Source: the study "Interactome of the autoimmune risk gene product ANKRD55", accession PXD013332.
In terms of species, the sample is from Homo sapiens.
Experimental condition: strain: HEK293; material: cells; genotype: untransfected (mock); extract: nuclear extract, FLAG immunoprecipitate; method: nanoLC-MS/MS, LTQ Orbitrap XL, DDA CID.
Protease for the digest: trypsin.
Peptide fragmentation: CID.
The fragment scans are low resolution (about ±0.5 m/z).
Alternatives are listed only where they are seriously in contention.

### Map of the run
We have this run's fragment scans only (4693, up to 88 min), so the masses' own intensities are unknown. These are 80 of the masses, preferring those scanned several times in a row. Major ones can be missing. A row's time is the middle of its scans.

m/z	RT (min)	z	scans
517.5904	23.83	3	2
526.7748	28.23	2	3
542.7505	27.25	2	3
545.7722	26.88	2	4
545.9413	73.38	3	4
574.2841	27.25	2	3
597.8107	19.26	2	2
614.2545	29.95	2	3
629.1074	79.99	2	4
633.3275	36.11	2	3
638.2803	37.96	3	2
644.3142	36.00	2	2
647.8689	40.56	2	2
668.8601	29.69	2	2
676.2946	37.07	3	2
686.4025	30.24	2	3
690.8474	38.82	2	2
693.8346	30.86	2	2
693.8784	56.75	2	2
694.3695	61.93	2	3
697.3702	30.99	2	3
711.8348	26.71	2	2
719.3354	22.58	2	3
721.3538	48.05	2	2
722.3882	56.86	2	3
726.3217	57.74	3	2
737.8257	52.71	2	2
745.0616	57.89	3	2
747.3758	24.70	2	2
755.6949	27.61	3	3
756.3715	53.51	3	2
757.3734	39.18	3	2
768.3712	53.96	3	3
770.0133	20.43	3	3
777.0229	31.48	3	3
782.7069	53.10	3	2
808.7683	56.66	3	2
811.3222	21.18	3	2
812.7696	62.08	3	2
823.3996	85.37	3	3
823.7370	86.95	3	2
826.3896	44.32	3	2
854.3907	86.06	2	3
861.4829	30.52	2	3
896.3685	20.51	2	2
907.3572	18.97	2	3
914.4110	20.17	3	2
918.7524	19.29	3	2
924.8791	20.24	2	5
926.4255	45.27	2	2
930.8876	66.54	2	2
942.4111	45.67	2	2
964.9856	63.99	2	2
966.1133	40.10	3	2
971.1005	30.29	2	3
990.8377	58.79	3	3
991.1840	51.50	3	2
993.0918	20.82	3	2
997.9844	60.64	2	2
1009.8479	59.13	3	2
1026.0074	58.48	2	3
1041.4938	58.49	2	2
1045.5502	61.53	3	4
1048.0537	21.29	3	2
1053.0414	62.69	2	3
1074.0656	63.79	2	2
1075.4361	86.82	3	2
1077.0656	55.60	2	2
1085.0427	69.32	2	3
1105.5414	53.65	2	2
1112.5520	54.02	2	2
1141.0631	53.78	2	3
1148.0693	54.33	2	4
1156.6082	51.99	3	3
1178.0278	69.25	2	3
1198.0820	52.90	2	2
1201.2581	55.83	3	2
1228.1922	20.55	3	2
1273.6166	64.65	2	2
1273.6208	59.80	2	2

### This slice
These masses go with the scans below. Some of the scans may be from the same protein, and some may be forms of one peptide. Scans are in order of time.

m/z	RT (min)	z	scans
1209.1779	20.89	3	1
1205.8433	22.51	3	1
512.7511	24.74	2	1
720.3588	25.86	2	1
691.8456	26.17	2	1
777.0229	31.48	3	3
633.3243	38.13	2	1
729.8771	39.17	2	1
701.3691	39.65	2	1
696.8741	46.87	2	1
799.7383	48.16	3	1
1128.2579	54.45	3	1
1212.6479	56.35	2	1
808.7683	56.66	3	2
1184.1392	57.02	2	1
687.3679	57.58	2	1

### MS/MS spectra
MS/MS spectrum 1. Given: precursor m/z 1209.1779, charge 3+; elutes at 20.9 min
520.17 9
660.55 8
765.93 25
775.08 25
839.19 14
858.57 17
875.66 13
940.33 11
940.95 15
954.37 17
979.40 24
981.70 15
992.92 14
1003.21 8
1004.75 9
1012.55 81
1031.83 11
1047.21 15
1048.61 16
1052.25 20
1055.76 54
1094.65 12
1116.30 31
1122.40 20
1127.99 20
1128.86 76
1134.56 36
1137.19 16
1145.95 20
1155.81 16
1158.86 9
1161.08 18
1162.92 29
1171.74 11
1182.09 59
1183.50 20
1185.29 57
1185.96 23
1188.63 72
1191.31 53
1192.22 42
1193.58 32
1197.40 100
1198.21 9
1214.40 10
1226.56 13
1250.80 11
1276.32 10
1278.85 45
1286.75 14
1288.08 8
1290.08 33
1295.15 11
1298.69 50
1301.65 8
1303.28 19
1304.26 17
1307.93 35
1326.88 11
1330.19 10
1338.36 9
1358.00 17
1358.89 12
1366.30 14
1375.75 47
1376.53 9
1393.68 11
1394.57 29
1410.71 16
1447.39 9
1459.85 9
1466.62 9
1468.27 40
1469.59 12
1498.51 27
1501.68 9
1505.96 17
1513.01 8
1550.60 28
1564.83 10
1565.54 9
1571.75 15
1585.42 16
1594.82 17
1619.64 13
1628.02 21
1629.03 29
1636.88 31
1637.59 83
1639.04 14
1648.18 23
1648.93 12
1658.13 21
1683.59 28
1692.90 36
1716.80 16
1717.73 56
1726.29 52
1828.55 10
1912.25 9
Peak assignments: {"1393.68": "y14", "765.93": "y15²⁺ +H", "1055.76": "y21²⁺", "1162.92": "y23²⁺ +SQ", "1278.85": "y26²⁺ +SGS", "1375.75": "y28²⁺ +HG", "1468.27": "y30²⁺ +GQ", "979.40": "y30³⁺", "1636.88": "y33²⁺ +SSY", "1134.56": "y34³⁺ +Q", "1116.30": "b22²⁺", "1188.63": "b24²⁺ +GS", "1498.51": "b15-NH3", "1295.15": "b27-H2O²⁺", "1716.80": "b35-H2O²⁺"}
Putative peptide: SHQSSYGQHGSGSSQSSGYGQHGSSSGQTSGFGQ(+0.98)HR picked at isotope +1 [very weak]; or SHQSSYGQHGSGSSQSSGYGQHGSSSGQ(+0.98)TSGFGQ(+0.98)HR [very weak]; or SHQSSYGQHGSGSSQSSGYGQ(+0.98)HGSSSGQTSGFGQ(+0.98)HR [very weak]; or SHQSSYGQHGSGSSQSSGYGQ(+0.98)HGSSSGQ(+0.98)TSGFGQHR [very weak]

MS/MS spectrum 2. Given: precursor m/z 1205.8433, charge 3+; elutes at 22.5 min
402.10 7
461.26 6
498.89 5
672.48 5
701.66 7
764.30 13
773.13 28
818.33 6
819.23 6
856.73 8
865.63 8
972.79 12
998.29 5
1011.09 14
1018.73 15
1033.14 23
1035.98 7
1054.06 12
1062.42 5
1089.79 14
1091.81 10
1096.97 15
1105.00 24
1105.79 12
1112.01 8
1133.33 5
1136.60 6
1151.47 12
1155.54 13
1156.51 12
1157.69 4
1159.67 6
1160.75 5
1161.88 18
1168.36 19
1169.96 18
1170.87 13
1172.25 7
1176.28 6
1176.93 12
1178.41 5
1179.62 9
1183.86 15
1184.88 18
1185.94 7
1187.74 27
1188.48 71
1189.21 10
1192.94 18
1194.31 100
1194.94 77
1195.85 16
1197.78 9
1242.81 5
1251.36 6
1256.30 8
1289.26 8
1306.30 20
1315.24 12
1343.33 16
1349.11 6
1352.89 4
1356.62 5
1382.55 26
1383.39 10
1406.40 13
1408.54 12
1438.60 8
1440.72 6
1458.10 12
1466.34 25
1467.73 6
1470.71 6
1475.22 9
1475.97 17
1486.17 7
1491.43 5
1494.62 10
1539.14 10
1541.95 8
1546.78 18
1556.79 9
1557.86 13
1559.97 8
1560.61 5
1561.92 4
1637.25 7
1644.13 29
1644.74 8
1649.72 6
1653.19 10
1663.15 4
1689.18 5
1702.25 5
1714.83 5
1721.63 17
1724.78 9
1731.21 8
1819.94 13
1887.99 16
Peak assignments: {"773.13": "y15²⁺", "865.63": "y17²⁺ +GQ", "1062.42": "y21²⁺", "1169.96": "y23²⁺ +SQ", "1382.55": "y28²⁺", "1475.22": "y30²⁺ +GQ", "1556.79": "y31²⁺ +Y", "972.79": "b20²⁺", "1105.00": "b22²⁺ +QH", "1356.62": "b28²⁺", "1486.17": "b31²⁺ +TTG", "1559.97": "b32²⁺ +F", "1466.34": "y30-H2O²⁺", "1649.72": "b17-NH3", "1176.93": "b24²⁺ or y35³⁺", "1721.63": "y34²⁺ or b35²⁺"}
Putative peptide: SSQSNYGQHGSGSSQSSGYGQHGSSSGQTTGFGQ(+0.98)HR [weak]; or SSQSNYGQHGSGSSQSSGYGQHGSSSGQ(+0.98)TTGFGQHR [weak]
Localization is not certain.

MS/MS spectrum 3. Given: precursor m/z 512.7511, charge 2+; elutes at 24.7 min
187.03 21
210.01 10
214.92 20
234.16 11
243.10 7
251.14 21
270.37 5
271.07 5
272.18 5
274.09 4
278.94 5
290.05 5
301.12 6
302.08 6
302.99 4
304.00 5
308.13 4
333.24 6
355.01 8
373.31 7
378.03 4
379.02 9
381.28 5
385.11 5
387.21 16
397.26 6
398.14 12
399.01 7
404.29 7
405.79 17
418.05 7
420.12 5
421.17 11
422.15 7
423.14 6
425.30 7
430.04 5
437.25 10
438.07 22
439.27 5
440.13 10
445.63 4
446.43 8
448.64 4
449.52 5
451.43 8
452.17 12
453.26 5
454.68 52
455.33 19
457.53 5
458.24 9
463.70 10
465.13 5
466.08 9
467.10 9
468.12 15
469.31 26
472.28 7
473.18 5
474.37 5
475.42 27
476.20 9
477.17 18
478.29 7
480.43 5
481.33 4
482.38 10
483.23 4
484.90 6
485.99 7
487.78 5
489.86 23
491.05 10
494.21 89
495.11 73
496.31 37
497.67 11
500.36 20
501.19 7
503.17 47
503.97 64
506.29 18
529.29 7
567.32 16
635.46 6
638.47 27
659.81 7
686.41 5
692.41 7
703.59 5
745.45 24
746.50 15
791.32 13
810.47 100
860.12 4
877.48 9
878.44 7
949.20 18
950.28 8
Peak assignments: {"234.16": "y2 +SK", "333.24": "y3 +V", "496.31": "y4 +Y", "567.32": "y5 +A", "638.47": "y6 +A", "810.47": "y7 +D(+57.02)", "405.79": "y7²⁺", "455.33": "y8²⁺ +V", "387.21": "b3 +DVD(+57.02)", "458.24": "b4 +A", "529.29": "b5 +A", "692.41": "b6 +Y", "791.32": "b7 +V", "878.44": "b8 +S", "440.13": "b4-H2O", "503.97": "precursor-H2O²⁺"}
Putative peptide: DVD(+57.02)AAYVSK [strong]

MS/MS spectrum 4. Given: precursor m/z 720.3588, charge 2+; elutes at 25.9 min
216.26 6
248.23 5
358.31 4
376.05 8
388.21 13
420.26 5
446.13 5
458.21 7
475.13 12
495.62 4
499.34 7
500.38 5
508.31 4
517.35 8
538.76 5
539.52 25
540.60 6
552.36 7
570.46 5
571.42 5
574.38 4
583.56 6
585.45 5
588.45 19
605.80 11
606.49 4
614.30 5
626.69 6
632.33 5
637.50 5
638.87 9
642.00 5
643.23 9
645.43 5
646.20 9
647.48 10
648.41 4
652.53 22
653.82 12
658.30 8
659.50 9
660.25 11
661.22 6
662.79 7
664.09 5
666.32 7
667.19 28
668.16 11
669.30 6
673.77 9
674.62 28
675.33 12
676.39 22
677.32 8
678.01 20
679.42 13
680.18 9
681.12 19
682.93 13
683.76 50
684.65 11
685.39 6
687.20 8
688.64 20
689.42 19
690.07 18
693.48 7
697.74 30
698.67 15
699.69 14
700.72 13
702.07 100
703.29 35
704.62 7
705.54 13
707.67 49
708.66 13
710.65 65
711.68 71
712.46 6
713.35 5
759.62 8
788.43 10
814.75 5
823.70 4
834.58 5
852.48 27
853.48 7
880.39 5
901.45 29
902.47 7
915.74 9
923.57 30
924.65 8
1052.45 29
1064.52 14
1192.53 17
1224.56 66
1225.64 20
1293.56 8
Peak assignments: {"248.23": "y2 +TK", "376.05": "y3 +Q", "539.52": "y4 +Y", "652.53": "y5 +L", "852.48": "y7 +EA", "923.57": "y8 +A", "1052.45": "y9 +E", "1224.56": "y10 +D(+57.02)", "216.26": "b2 +SK", "388.21": "b3 +D(+57.02)", "517.35": "b4 +E", "588.45": "b5 +A", "788.43": "b7 +EA", "901.45": "b8 +L", "1064.52": "b9 +Y", "1192.53": "b10 +Q", "1293.56": "b11 +T", "647.48": "b11²⁺", "358.31": "y3-H2O", "834.58": "y7-H2O", "499.34": "b4-H2O", "570.46": "b5-H2O", "711.68": "precursor-H2O²⁺", "540.60": "y4 M+1", "853.48": "y7 M+1", "902.47": "b8 M+1", "924.65": "y8 M+1", "1225.64": "y10 M+1"}
Putative peptide: SKD(+57.02)EAEALYQTK [strong]

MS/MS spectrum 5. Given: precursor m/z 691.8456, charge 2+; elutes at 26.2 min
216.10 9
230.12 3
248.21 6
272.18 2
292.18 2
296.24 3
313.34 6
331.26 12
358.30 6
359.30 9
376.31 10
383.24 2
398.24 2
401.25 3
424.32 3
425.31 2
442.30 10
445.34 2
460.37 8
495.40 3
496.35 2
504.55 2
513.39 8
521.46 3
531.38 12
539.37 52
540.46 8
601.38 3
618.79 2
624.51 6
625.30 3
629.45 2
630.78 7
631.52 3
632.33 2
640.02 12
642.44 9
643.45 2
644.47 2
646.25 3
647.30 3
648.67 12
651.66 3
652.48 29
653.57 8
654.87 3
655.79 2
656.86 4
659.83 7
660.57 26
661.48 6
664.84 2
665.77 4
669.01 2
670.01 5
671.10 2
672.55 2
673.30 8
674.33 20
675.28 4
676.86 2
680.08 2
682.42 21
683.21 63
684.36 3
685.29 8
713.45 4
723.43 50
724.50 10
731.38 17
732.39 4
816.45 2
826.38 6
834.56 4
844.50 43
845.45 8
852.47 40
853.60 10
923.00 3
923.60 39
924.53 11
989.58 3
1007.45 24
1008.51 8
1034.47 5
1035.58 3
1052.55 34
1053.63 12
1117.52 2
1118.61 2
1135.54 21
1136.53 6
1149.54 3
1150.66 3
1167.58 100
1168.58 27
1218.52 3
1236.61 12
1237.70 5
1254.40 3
Compared with scan 4, the neutral mass is about 57.03 Da lighter. The peaks in common include that scan's b2, y2, y3, y4, y5, y7, y8 and y9. Shifted by that mass: scan 4's b3 to 331.26, b4 to 460.37, b5 to 531.38, b7 to 731.38, b8 to 844.50.
Peak assignments: {"248.21": "y2 +TK", "376.31": "y3 +Q", "539.37": "y4 +Y", "652.48": "y5 +L", "723.43": "y6 +A", "852.47": "y7 +E", "923.60": "y8 +A", "1052.55": "y9 +E", "1167.58": "y10 +D", "648.67": "y11²⁺ +K", "216.10": "b2 +SK", "331.26": "b3 +D", "460.37": "b4 +E", "531.38": "b5 +A", "731.38": "b7 +EA", "844.50": "b8 +L", "1007.45": "b9 +Y", "1135.54": "b10 +Q", "1236.61": "b11 +T", "358.30": "y3-H2O", "359.30": "y3-NH3", "834.56": "y7-H2O", "1149.54": "y10-H2O", "442.30": "b4-H2O", "513.39": "b5-H2O", "713.45": "b7-H2O", "826.38": "b8-H2O", "989.58": "b9-H2O", "1117.52": "b10-H2O", "816.45": "a8", "683.21": "precursor-H2O²⁺", "540.46": "y4 M+1", "653.57": "y5 M+1", "724.50": "y6 M+1", "732.39": "b7 M+1", "845.45": "b8 M+1", "853.60": "y7 M+1", "924.53": "y8 M+1", "1008.51": "b9 M+1", "1053.63": "y9 M+1", "1136.53": "b10 M+1", "1168.58": "y10 M+1", "1237.70": "b11 M+1"}
Putative peptide: SKDEAEALYQTK [very strong]

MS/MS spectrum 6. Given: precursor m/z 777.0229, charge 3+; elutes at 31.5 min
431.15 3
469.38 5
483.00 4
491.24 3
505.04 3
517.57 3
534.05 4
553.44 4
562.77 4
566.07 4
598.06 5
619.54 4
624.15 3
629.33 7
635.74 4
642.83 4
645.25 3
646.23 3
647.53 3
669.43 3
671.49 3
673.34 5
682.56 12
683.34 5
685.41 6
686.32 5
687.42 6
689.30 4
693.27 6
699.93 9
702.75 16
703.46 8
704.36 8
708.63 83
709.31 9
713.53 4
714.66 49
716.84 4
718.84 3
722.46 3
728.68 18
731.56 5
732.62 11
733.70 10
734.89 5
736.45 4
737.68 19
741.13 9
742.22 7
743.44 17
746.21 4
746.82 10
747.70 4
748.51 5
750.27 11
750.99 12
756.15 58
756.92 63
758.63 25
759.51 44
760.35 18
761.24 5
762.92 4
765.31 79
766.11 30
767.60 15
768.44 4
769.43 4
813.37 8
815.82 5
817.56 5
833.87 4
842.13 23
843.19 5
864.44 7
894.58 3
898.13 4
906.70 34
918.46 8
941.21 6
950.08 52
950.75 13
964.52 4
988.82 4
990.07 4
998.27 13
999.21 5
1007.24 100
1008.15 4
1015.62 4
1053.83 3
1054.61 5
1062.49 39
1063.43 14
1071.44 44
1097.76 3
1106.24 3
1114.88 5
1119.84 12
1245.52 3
Peak assignments: {"553.44": "y4", "682.56": "y5 +E", "894.58": "y7 +LV", "699.93": "y11²⁺", "756.92": "y12²⁺ +N", "813.37": "y13²⁺ +L", "906.70": "y14²⁺ +E(+57.02)", "950.08": "y15²⁺ +S", "1007.24": "y16²⁺ +N", "1071.44": "y17²⁺ +Q", "714.66": "y17³⁺", "743.44": "y18³⁺ +S", "431.15": "b4", "704.36": "b6 +SE(+57.02)", "709.31": "b12-H2O²⁺"}
Putative peptide: TSQNSE(+57.02)LNNM(+15.99)QDLVEDYKK [weak]; or TSQNSELNNM(+15.99)QD(+57.02)LVEDYKK [very weak]
Localization is not certain.

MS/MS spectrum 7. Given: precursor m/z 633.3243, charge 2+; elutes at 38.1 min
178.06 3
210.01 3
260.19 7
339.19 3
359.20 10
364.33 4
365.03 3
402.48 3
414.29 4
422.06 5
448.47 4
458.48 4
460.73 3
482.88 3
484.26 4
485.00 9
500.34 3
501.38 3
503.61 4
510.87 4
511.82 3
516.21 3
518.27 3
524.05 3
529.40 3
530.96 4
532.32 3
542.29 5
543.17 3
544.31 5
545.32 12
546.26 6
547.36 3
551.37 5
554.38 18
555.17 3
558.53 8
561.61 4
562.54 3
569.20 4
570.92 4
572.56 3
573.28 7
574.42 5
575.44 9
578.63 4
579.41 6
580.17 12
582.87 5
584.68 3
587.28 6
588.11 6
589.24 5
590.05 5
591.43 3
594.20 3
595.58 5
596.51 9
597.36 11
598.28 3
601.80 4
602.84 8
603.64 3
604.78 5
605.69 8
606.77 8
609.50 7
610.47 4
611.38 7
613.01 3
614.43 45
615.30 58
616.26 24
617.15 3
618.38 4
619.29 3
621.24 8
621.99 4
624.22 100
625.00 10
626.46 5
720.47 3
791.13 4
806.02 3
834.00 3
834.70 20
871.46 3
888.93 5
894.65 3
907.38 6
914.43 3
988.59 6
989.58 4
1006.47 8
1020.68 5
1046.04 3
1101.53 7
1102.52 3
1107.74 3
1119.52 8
Peak assignments: {"260.19": "y2 +LK", "359.20": "y3 +V", "458.48": "y4 +V", "720.47": "y6 +DF", "554.38": "y9²⁺ +SE(+57.02)N", "907.38": "b8", "1006.47": "b9 +V", "1119.52": "b10 +L", "545.32": "y9-H2O²⁺", "1101.53": "b10-H2O", "624.22": "precursor-H2O²⁺"}
Putative peptide: TGSE(+57.02)NDFVVLK [moderate]

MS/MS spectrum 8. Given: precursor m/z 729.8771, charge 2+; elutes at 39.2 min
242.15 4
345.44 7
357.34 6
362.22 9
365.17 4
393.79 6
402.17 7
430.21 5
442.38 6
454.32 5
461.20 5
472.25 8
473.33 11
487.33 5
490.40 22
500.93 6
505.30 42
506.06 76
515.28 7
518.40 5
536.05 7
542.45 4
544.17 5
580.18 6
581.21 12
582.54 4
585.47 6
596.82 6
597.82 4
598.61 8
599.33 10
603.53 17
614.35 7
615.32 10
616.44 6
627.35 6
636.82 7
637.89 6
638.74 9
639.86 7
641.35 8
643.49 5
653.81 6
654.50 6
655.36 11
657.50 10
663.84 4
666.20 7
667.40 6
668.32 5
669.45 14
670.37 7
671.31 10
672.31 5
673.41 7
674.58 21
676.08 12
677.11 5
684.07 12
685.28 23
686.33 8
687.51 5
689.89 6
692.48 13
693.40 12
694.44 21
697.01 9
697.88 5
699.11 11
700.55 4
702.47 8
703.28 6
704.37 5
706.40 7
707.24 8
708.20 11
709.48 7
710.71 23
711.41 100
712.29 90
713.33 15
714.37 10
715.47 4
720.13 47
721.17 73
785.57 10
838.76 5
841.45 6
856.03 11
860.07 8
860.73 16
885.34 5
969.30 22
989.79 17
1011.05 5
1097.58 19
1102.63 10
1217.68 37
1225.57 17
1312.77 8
Peak assignments: {"362.22": "y3 +QSK", "490.40": "y4 +Q", "603.53": "y5 +L", "674.58": "y6 +A", "860.73": "y7 +E(+57.02)", "989.79": "y8 +E", "1102.63": "y9 +L", "1217.68": "y10 +D", "242.15": "b2 +LQ", "357.34": "b3 +D", "599.33": "b5 +LE", "785.57": "b6 +E(+57.02)", "1097.58": "b9 +ALQ", "1225.57": "b10 +Q", "1312.77": "b11 +S", "473.33": "y4-NH3", "585.47": "y5-H2O", "657.50": "y6-NH3", "582.54": "b5-NH3", "442.38": "a4", "721.17": "precursor-H2O²⁺"}
Putative peptide: LQDLEE(+57.02)ALQQSK [strong]

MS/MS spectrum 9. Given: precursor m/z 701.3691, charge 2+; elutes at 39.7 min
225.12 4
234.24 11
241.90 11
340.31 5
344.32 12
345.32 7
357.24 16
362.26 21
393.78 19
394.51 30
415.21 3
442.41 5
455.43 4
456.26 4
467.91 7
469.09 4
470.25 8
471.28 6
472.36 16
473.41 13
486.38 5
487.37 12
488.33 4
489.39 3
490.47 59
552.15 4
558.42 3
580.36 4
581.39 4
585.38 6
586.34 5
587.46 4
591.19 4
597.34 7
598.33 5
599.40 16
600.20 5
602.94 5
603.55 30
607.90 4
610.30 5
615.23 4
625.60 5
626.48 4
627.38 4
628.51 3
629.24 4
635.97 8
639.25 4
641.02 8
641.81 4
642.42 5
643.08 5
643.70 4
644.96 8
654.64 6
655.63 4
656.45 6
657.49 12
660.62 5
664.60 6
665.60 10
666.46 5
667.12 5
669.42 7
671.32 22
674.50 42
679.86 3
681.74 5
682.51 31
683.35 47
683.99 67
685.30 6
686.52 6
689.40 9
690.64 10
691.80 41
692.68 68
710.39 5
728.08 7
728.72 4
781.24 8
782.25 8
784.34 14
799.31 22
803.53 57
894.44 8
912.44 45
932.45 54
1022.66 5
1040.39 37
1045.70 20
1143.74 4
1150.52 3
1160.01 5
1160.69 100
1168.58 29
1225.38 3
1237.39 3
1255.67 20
Relative to scan 8, this peptide measures about 57.02 Da lighter. Shared peaks include scan 8's b3, b5, y3, y4, y5 and y6. Moved by the same mass: that scan's b9 to 1040.39, b10 to 1168.58, b11 to 1255.67, y7 to 803.53, y8 to 932.45.
Peak assignments: {"234.24": "y2 +SK", "362.26": "y3 +Q", "490.47": "y4 +Q", "603.55": "y5 +L", "674.50": "y6 +A", "803.53": "y7 +E", "932.45": "y8 +E", "1045.70": "y9 +L", "1160.69": "y10 +D", "644.96": "y11²⁺ +Q", "357.24": "b3 +LQD", "470.25": "b4 +L", "599.40": "b5 +E", "799.31": "b7 +EA", "912.44": "b8 +L", "1040.39": "b9 +Q", "1168.58": "b10 +Q", "1255.67": "b11 +S", "344.32": "y3-H2O", "472.36": "y4-H2O", "585.38": "y5-H2O", "656.45": "y6-H2O", "657.49": "y6-NH3", "225.12": "b2-NH3", "340.31": "b3-NH3", "581.39": "b5-H2O", "710.39": "b6-H2O", "894.44": "b8-H2O", "1022.66": "b9-H2O", "442.41": "a4", "692.68": "precursor-H2O²⁺", "600.20": "b5 M+1"}
Putative peptide: LQDLEEALQQSK [very strong]

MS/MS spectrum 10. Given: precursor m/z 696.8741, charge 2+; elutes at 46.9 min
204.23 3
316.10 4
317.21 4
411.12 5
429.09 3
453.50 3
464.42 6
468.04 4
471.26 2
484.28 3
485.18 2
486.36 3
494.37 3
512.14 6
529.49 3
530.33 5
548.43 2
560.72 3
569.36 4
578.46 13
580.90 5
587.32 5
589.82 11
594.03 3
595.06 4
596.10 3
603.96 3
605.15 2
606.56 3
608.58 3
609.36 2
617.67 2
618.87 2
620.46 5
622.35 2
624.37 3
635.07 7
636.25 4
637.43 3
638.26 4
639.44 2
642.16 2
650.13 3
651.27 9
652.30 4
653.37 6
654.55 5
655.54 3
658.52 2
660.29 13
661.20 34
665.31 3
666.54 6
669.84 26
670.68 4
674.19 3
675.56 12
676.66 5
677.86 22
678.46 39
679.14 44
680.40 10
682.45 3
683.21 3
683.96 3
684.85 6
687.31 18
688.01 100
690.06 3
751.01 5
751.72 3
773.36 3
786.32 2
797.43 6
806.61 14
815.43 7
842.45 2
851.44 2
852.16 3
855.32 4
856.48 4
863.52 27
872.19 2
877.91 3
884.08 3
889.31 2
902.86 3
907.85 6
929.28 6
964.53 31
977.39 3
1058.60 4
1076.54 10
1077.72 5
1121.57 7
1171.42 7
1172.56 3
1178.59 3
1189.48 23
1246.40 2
Peak assignments: no ion series assigned
Putative peptide: unassigned

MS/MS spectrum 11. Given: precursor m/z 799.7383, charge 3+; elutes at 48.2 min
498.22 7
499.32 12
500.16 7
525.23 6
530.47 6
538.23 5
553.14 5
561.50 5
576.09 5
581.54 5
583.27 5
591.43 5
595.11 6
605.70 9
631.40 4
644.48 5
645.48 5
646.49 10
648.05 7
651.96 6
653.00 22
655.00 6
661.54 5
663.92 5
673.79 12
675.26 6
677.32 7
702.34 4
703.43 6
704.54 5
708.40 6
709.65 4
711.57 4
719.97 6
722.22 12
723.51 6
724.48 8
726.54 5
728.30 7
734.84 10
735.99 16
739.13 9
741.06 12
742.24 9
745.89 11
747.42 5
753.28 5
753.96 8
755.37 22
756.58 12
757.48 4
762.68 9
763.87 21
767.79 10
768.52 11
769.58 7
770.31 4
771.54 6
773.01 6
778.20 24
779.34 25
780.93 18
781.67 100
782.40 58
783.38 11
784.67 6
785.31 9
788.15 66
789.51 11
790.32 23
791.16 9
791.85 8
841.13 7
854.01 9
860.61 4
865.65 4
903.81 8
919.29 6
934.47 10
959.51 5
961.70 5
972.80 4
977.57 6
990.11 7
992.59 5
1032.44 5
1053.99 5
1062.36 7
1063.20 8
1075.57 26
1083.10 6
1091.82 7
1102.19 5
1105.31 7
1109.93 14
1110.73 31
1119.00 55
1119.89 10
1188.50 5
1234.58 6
Peak assignments: no ion series assigned
Putative peptide: no confident match

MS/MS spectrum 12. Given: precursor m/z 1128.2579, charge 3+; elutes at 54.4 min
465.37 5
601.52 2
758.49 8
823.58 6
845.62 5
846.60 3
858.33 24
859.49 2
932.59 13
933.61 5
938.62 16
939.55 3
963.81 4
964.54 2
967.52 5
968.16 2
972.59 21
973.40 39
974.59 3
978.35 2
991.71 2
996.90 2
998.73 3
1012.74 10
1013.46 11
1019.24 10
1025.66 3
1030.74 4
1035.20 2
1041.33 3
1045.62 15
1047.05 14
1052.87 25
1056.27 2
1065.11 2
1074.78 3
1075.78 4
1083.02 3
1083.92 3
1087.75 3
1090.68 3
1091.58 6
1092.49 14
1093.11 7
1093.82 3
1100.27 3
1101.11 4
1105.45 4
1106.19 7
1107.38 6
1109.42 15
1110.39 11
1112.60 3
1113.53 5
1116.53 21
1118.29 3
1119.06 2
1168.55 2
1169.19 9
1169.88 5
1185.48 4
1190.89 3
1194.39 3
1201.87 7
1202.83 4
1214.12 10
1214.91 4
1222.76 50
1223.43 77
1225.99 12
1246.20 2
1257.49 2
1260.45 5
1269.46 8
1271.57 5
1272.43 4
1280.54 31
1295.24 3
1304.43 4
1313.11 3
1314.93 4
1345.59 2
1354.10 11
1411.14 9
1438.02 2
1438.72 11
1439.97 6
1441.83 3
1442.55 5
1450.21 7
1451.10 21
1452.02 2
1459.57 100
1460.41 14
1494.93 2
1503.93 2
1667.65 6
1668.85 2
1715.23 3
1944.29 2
Peak assignments: {"758.49": "y7", "845.62": "y8 +S", "932.59": "y9 +S", "1045.62": "y10 +L", "973.40": "y17²⁺", "1087.75": "y19²⁺ +LD", "1223.43": "y22²⁺ +GNT", "1280.54": "y23²⁺ +N", "1354.10": "y24²⁺ +F", "1411.14": "y25²⁺ +N", "1459.57": "y26²⁺ +P", "1019.24": "y27³⁺ +H", "1052.87": "y28³⁺ +T", "465.37": "b4", "823.58": "b7 +PNF", "1225.99": "b21²⁺", "1269.46": "b22²⁺ +S", "1047.05": "y28-H2O³⁺", "1091.58": "b10-NH3", "1438.72": "b26-H2O²⁺", "1451.10": "y26-H2O²⁺ or y26-NH3²⁺", "846.60": "y8 M+1", "933.61": "y9 M+1"}
Putative peptide: IITHPNFNGNTLDND(+57.02)IM(+15.99)LIKLSSPATLNSR [very weak]; or IITHPNFNGNTLDNDIM(+15.99)LIK(+57.02)LSSPATLNSR [very weak]
Localization is not certain.

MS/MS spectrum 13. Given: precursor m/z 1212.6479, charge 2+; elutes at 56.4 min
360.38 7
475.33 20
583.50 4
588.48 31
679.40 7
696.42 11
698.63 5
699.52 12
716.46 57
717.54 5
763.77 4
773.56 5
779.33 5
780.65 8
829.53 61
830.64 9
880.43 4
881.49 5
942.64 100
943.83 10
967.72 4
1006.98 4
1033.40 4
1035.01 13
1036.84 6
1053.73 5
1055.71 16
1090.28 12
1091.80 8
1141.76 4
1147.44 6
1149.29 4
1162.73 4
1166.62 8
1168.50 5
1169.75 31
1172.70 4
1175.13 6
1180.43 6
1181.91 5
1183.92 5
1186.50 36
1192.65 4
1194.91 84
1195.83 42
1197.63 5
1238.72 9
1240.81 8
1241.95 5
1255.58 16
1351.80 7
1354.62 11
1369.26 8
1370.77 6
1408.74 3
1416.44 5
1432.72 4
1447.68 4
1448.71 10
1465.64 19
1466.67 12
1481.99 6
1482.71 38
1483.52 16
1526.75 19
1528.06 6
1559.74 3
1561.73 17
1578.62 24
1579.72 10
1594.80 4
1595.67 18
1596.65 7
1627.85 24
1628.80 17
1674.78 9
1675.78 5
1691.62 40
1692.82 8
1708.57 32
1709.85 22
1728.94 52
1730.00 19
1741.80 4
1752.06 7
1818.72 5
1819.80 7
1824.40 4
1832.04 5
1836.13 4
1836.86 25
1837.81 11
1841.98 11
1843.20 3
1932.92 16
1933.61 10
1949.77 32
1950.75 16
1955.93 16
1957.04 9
Peak assignments: {"360.38": "y3 +NAR", "475.33": "y4 +D", "588.48": "y5 +I", "716.46": "y6 +Q", "829.53": "y7 +L", "942.64": "y8 +L", "1055.71": "y9 +I", "1169.75": "y10 +N", "1240.81": "y11 +A", "1354.62": "y12 +N", "1526.75": "y13 +D(+57.02)", "1627.85": "y14 +T", "1728.94": "y15 +T", "1841.98": "y16 +L", "1955.93": "y17 +N", "1035.01": "y18²⁺ +L", "1091.80": "y19²⁺ +I", "583.50": "b5", "696.42": "b6 +L", "1255.58": "b11", "1482.71": "b13 +NI", "1595.67": "b14 +L", "1836.86": "b16 +LQ", "699.52": "y6-NH3", "679.40": "b6-NH3", "779.33": "b7-H2O", "780.65": "b7-NH3", "880.43": "b8-H2O", "881.49": "b8-NH3", "1053.73": "b9-NH3", "1166.62": "b10-H2O", "1238.72": "b11-NH3", "1351.80": "b12-H2O", "1465.64": "b13-NH3", "717.54": "y6 M+1", "830.64": "y7 M+1", "943.83": "y8 M+1", "1241.95": "y11 M+1", "1466.67": "b13-NH3 M+1", "1483.52": "b13 M+1", "1596.65": "b14 M+1", "1628.80": "y14 M+1", "1730.00": "y15 M+1", "1837.81": "b16 M+1", "1957.04": "y17 M+1"}
Putative peptide: NQILNLTTD(+57.02)NANILLQIDNAR [strong]

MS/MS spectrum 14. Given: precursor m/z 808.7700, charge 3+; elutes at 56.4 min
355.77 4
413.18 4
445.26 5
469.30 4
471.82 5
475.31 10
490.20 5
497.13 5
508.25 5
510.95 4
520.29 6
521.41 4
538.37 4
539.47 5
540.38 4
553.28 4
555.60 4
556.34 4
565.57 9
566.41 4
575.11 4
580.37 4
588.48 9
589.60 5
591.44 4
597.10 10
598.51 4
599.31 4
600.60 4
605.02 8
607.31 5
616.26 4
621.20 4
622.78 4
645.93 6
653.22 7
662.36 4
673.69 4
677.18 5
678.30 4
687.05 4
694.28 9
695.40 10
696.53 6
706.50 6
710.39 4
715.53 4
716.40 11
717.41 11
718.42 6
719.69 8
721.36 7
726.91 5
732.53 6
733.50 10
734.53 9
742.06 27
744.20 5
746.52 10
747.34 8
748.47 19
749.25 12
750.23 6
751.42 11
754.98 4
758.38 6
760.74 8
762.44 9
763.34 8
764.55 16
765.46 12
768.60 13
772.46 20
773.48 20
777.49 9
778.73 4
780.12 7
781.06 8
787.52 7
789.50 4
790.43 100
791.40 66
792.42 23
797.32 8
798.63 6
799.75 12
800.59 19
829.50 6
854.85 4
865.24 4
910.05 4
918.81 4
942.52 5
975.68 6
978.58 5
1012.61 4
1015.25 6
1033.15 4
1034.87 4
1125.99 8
Peak assignments: {"475.31": "y4", "588.48": "y5 +I", "716.40": "y6 +Q", "829.50": "y7 +L", "942.52": "y8 +L", "469.30": "b4", "797.32": "b7 +NLT", "742.06": "b13²⁺", "589.60": "y5 M+1"}
Putative peptide: NQILNLTTD(+57.02)NANILLQIDNAR [very weak]

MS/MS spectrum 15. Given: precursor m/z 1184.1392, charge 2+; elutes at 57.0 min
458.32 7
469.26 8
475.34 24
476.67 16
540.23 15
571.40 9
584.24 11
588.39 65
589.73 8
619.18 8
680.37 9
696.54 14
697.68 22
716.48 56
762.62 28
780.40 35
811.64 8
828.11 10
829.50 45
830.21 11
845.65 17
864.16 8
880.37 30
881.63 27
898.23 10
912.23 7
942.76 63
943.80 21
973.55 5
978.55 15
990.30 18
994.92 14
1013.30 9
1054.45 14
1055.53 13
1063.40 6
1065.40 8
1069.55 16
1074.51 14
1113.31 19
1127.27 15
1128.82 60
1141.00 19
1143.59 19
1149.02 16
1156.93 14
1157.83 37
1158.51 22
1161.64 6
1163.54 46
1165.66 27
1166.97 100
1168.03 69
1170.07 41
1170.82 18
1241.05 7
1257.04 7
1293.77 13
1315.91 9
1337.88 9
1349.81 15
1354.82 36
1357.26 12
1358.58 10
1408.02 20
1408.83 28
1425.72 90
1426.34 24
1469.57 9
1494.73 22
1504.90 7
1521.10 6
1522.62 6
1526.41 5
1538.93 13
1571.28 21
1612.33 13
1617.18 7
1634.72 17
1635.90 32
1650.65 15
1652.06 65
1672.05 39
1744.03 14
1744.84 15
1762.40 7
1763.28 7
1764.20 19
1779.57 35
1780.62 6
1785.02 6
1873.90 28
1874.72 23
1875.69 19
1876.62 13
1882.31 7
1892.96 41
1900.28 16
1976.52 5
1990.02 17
Relative to scan 13, this peptide measures about 57.02 Da lighter. Shared peaks include that scan's b6, y4, y5, y6, y7, y8, y10 and y12. Shifted by that mass, divided by the ion's charge: scan 13's b13 to 1425.72, b14 to 1538.93, y15 to 1672.05, y16 to 1785.02, y19²⁺ to 1063.40.
Peak assignments: {"475.34": "y4", "588.39": "y5 +I", "716.48": "y6 +Q", "829.50": "y7 +L", "942.76": "y8 +L", "1170.07": "y10 +NI", "1354.82": "y12 +NA", "1672.05": "y15 +TTD", "1785.02": "y16 +L", "1063.40": "y19²⁺ +ILN", "1127.27": "y20²⁺ +Q", "469.26": "b4", "696.54": "b6 +NL", "1425.72": "b13", "1538.93": "b14 +L", "1652.06": "b15 +L", "1892.96": "b17 +QI", "458.32": "y4-NH3", "571.40": "y5-NH3", "1337.88": "y12-NH3", "780.40": "b7-NH3", "881.63": "b8-NH3", "1408.83": "b13-NH3", "1521.10": "b14-H2O", "1990.02": "b18-H2O", "943.80": "y8 M+1"}
Putative peptide: NQILNLTTDNANILLQIDNAR [very strong]

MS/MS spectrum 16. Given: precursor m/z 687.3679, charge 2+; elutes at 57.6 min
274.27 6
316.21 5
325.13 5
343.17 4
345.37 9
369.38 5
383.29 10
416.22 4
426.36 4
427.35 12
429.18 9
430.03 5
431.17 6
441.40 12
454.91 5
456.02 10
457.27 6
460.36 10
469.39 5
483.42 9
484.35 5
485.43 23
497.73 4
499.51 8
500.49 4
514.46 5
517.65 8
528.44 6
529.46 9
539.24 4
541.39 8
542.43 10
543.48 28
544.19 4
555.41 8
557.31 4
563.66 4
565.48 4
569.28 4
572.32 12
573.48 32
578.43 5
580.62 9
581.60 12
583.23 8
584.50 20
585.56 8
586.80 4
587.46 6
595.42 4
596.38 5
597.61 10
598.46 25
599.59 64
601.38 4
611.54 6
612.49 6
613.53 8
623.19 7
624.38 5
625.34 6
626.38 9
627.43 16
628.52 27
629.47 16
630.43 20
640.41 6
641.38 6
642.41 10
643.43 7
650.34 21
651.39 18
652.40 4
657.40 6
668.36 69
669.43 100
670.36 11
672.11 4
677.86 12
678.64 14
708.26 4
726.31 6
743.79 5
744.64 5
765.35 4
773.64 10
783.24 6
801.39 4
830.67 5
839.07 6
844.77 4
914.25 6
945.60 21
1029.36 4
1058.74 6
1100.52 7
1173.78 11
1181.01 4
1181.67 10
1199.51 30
Peak assignments: no ion series assigned
Putative peptide: no confident match

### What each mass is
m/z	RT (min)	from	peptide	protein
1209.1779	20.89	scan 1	SHQSSYGQHGSGSSQSSGYGQHGSSSGQTSGFGQ(+0.98)HR picked at isotope +1 (only a guess)	FLG2, a contaminant, if the peptide is right
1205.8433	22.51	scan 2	SSQSNYGQHGSGSSQSSGYGQHGSSSGQTTGFGQ(+0.98)HR (site uncertain)	FLG2, a contaminant
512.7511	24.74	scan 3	DVD(+57.02)AAYVSK	KRT77 (or a close relative), a contaminant
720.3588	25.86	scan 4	SKD(+57.02)EAEALYQTK	KRT77 (or a close relative), a contaminant
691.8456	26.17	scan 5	SKDEAEALYQTK	KRT77 (or a close relative), a contaminant
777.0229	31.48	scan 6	TSQNSE(+57.02)LNNM(+15.99)QDLVEDYKK (uncertain)	KRT2 (or a close relative), a contaminant, if the peptide is right
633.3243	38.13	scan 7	TGSE(+57.02)NDFVVLK (uncertain)	KRT77 (or a close relative), a contaminant, if the peptide is right
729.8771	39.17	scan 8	LQDLEE(+57.02)ALQQSK	KRT77 (or a close relative), a contaminant
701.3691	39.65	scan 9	LQDLEEALQQSK	KRT77 (or a close relative), a contaminant
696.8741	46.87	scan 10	no label	-
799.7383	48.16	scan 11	no label	-
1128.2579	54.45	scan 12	IITHPNFNGNTLDND(+57.02)IM(+15.99)LIKLSSPATLNSR (only a guess)	Trypsin (P00761) of Sus scrofa, a contaminant, if the peptide is right
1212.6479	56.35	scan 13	NQILNLTTD(+57.02)NANILLQIDNAR	KRT10 (or a close relative), a contaminant
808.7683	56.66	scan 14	NQILNLTTD(+57.02)NANILLQIDNAR (only a guess)	KRT10 (or a close relative), a contaminant, if the peptide is right
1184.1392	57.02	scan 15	NQILNLTTDNANILLQIDNAR	KRT10 (or a close relative), a contaminant
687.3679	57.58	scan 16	no label	-

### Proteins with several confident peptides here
- Scans 3, 4, 5, 8 and 9: 3 peptides of Keratin, type II cytoskeletal 1b (KRT77, Q7Z794), a common contaminant. These scans cover residues 274-282, 349-360 and 428-439 of its 578 residues. Scan 7 may belong here too.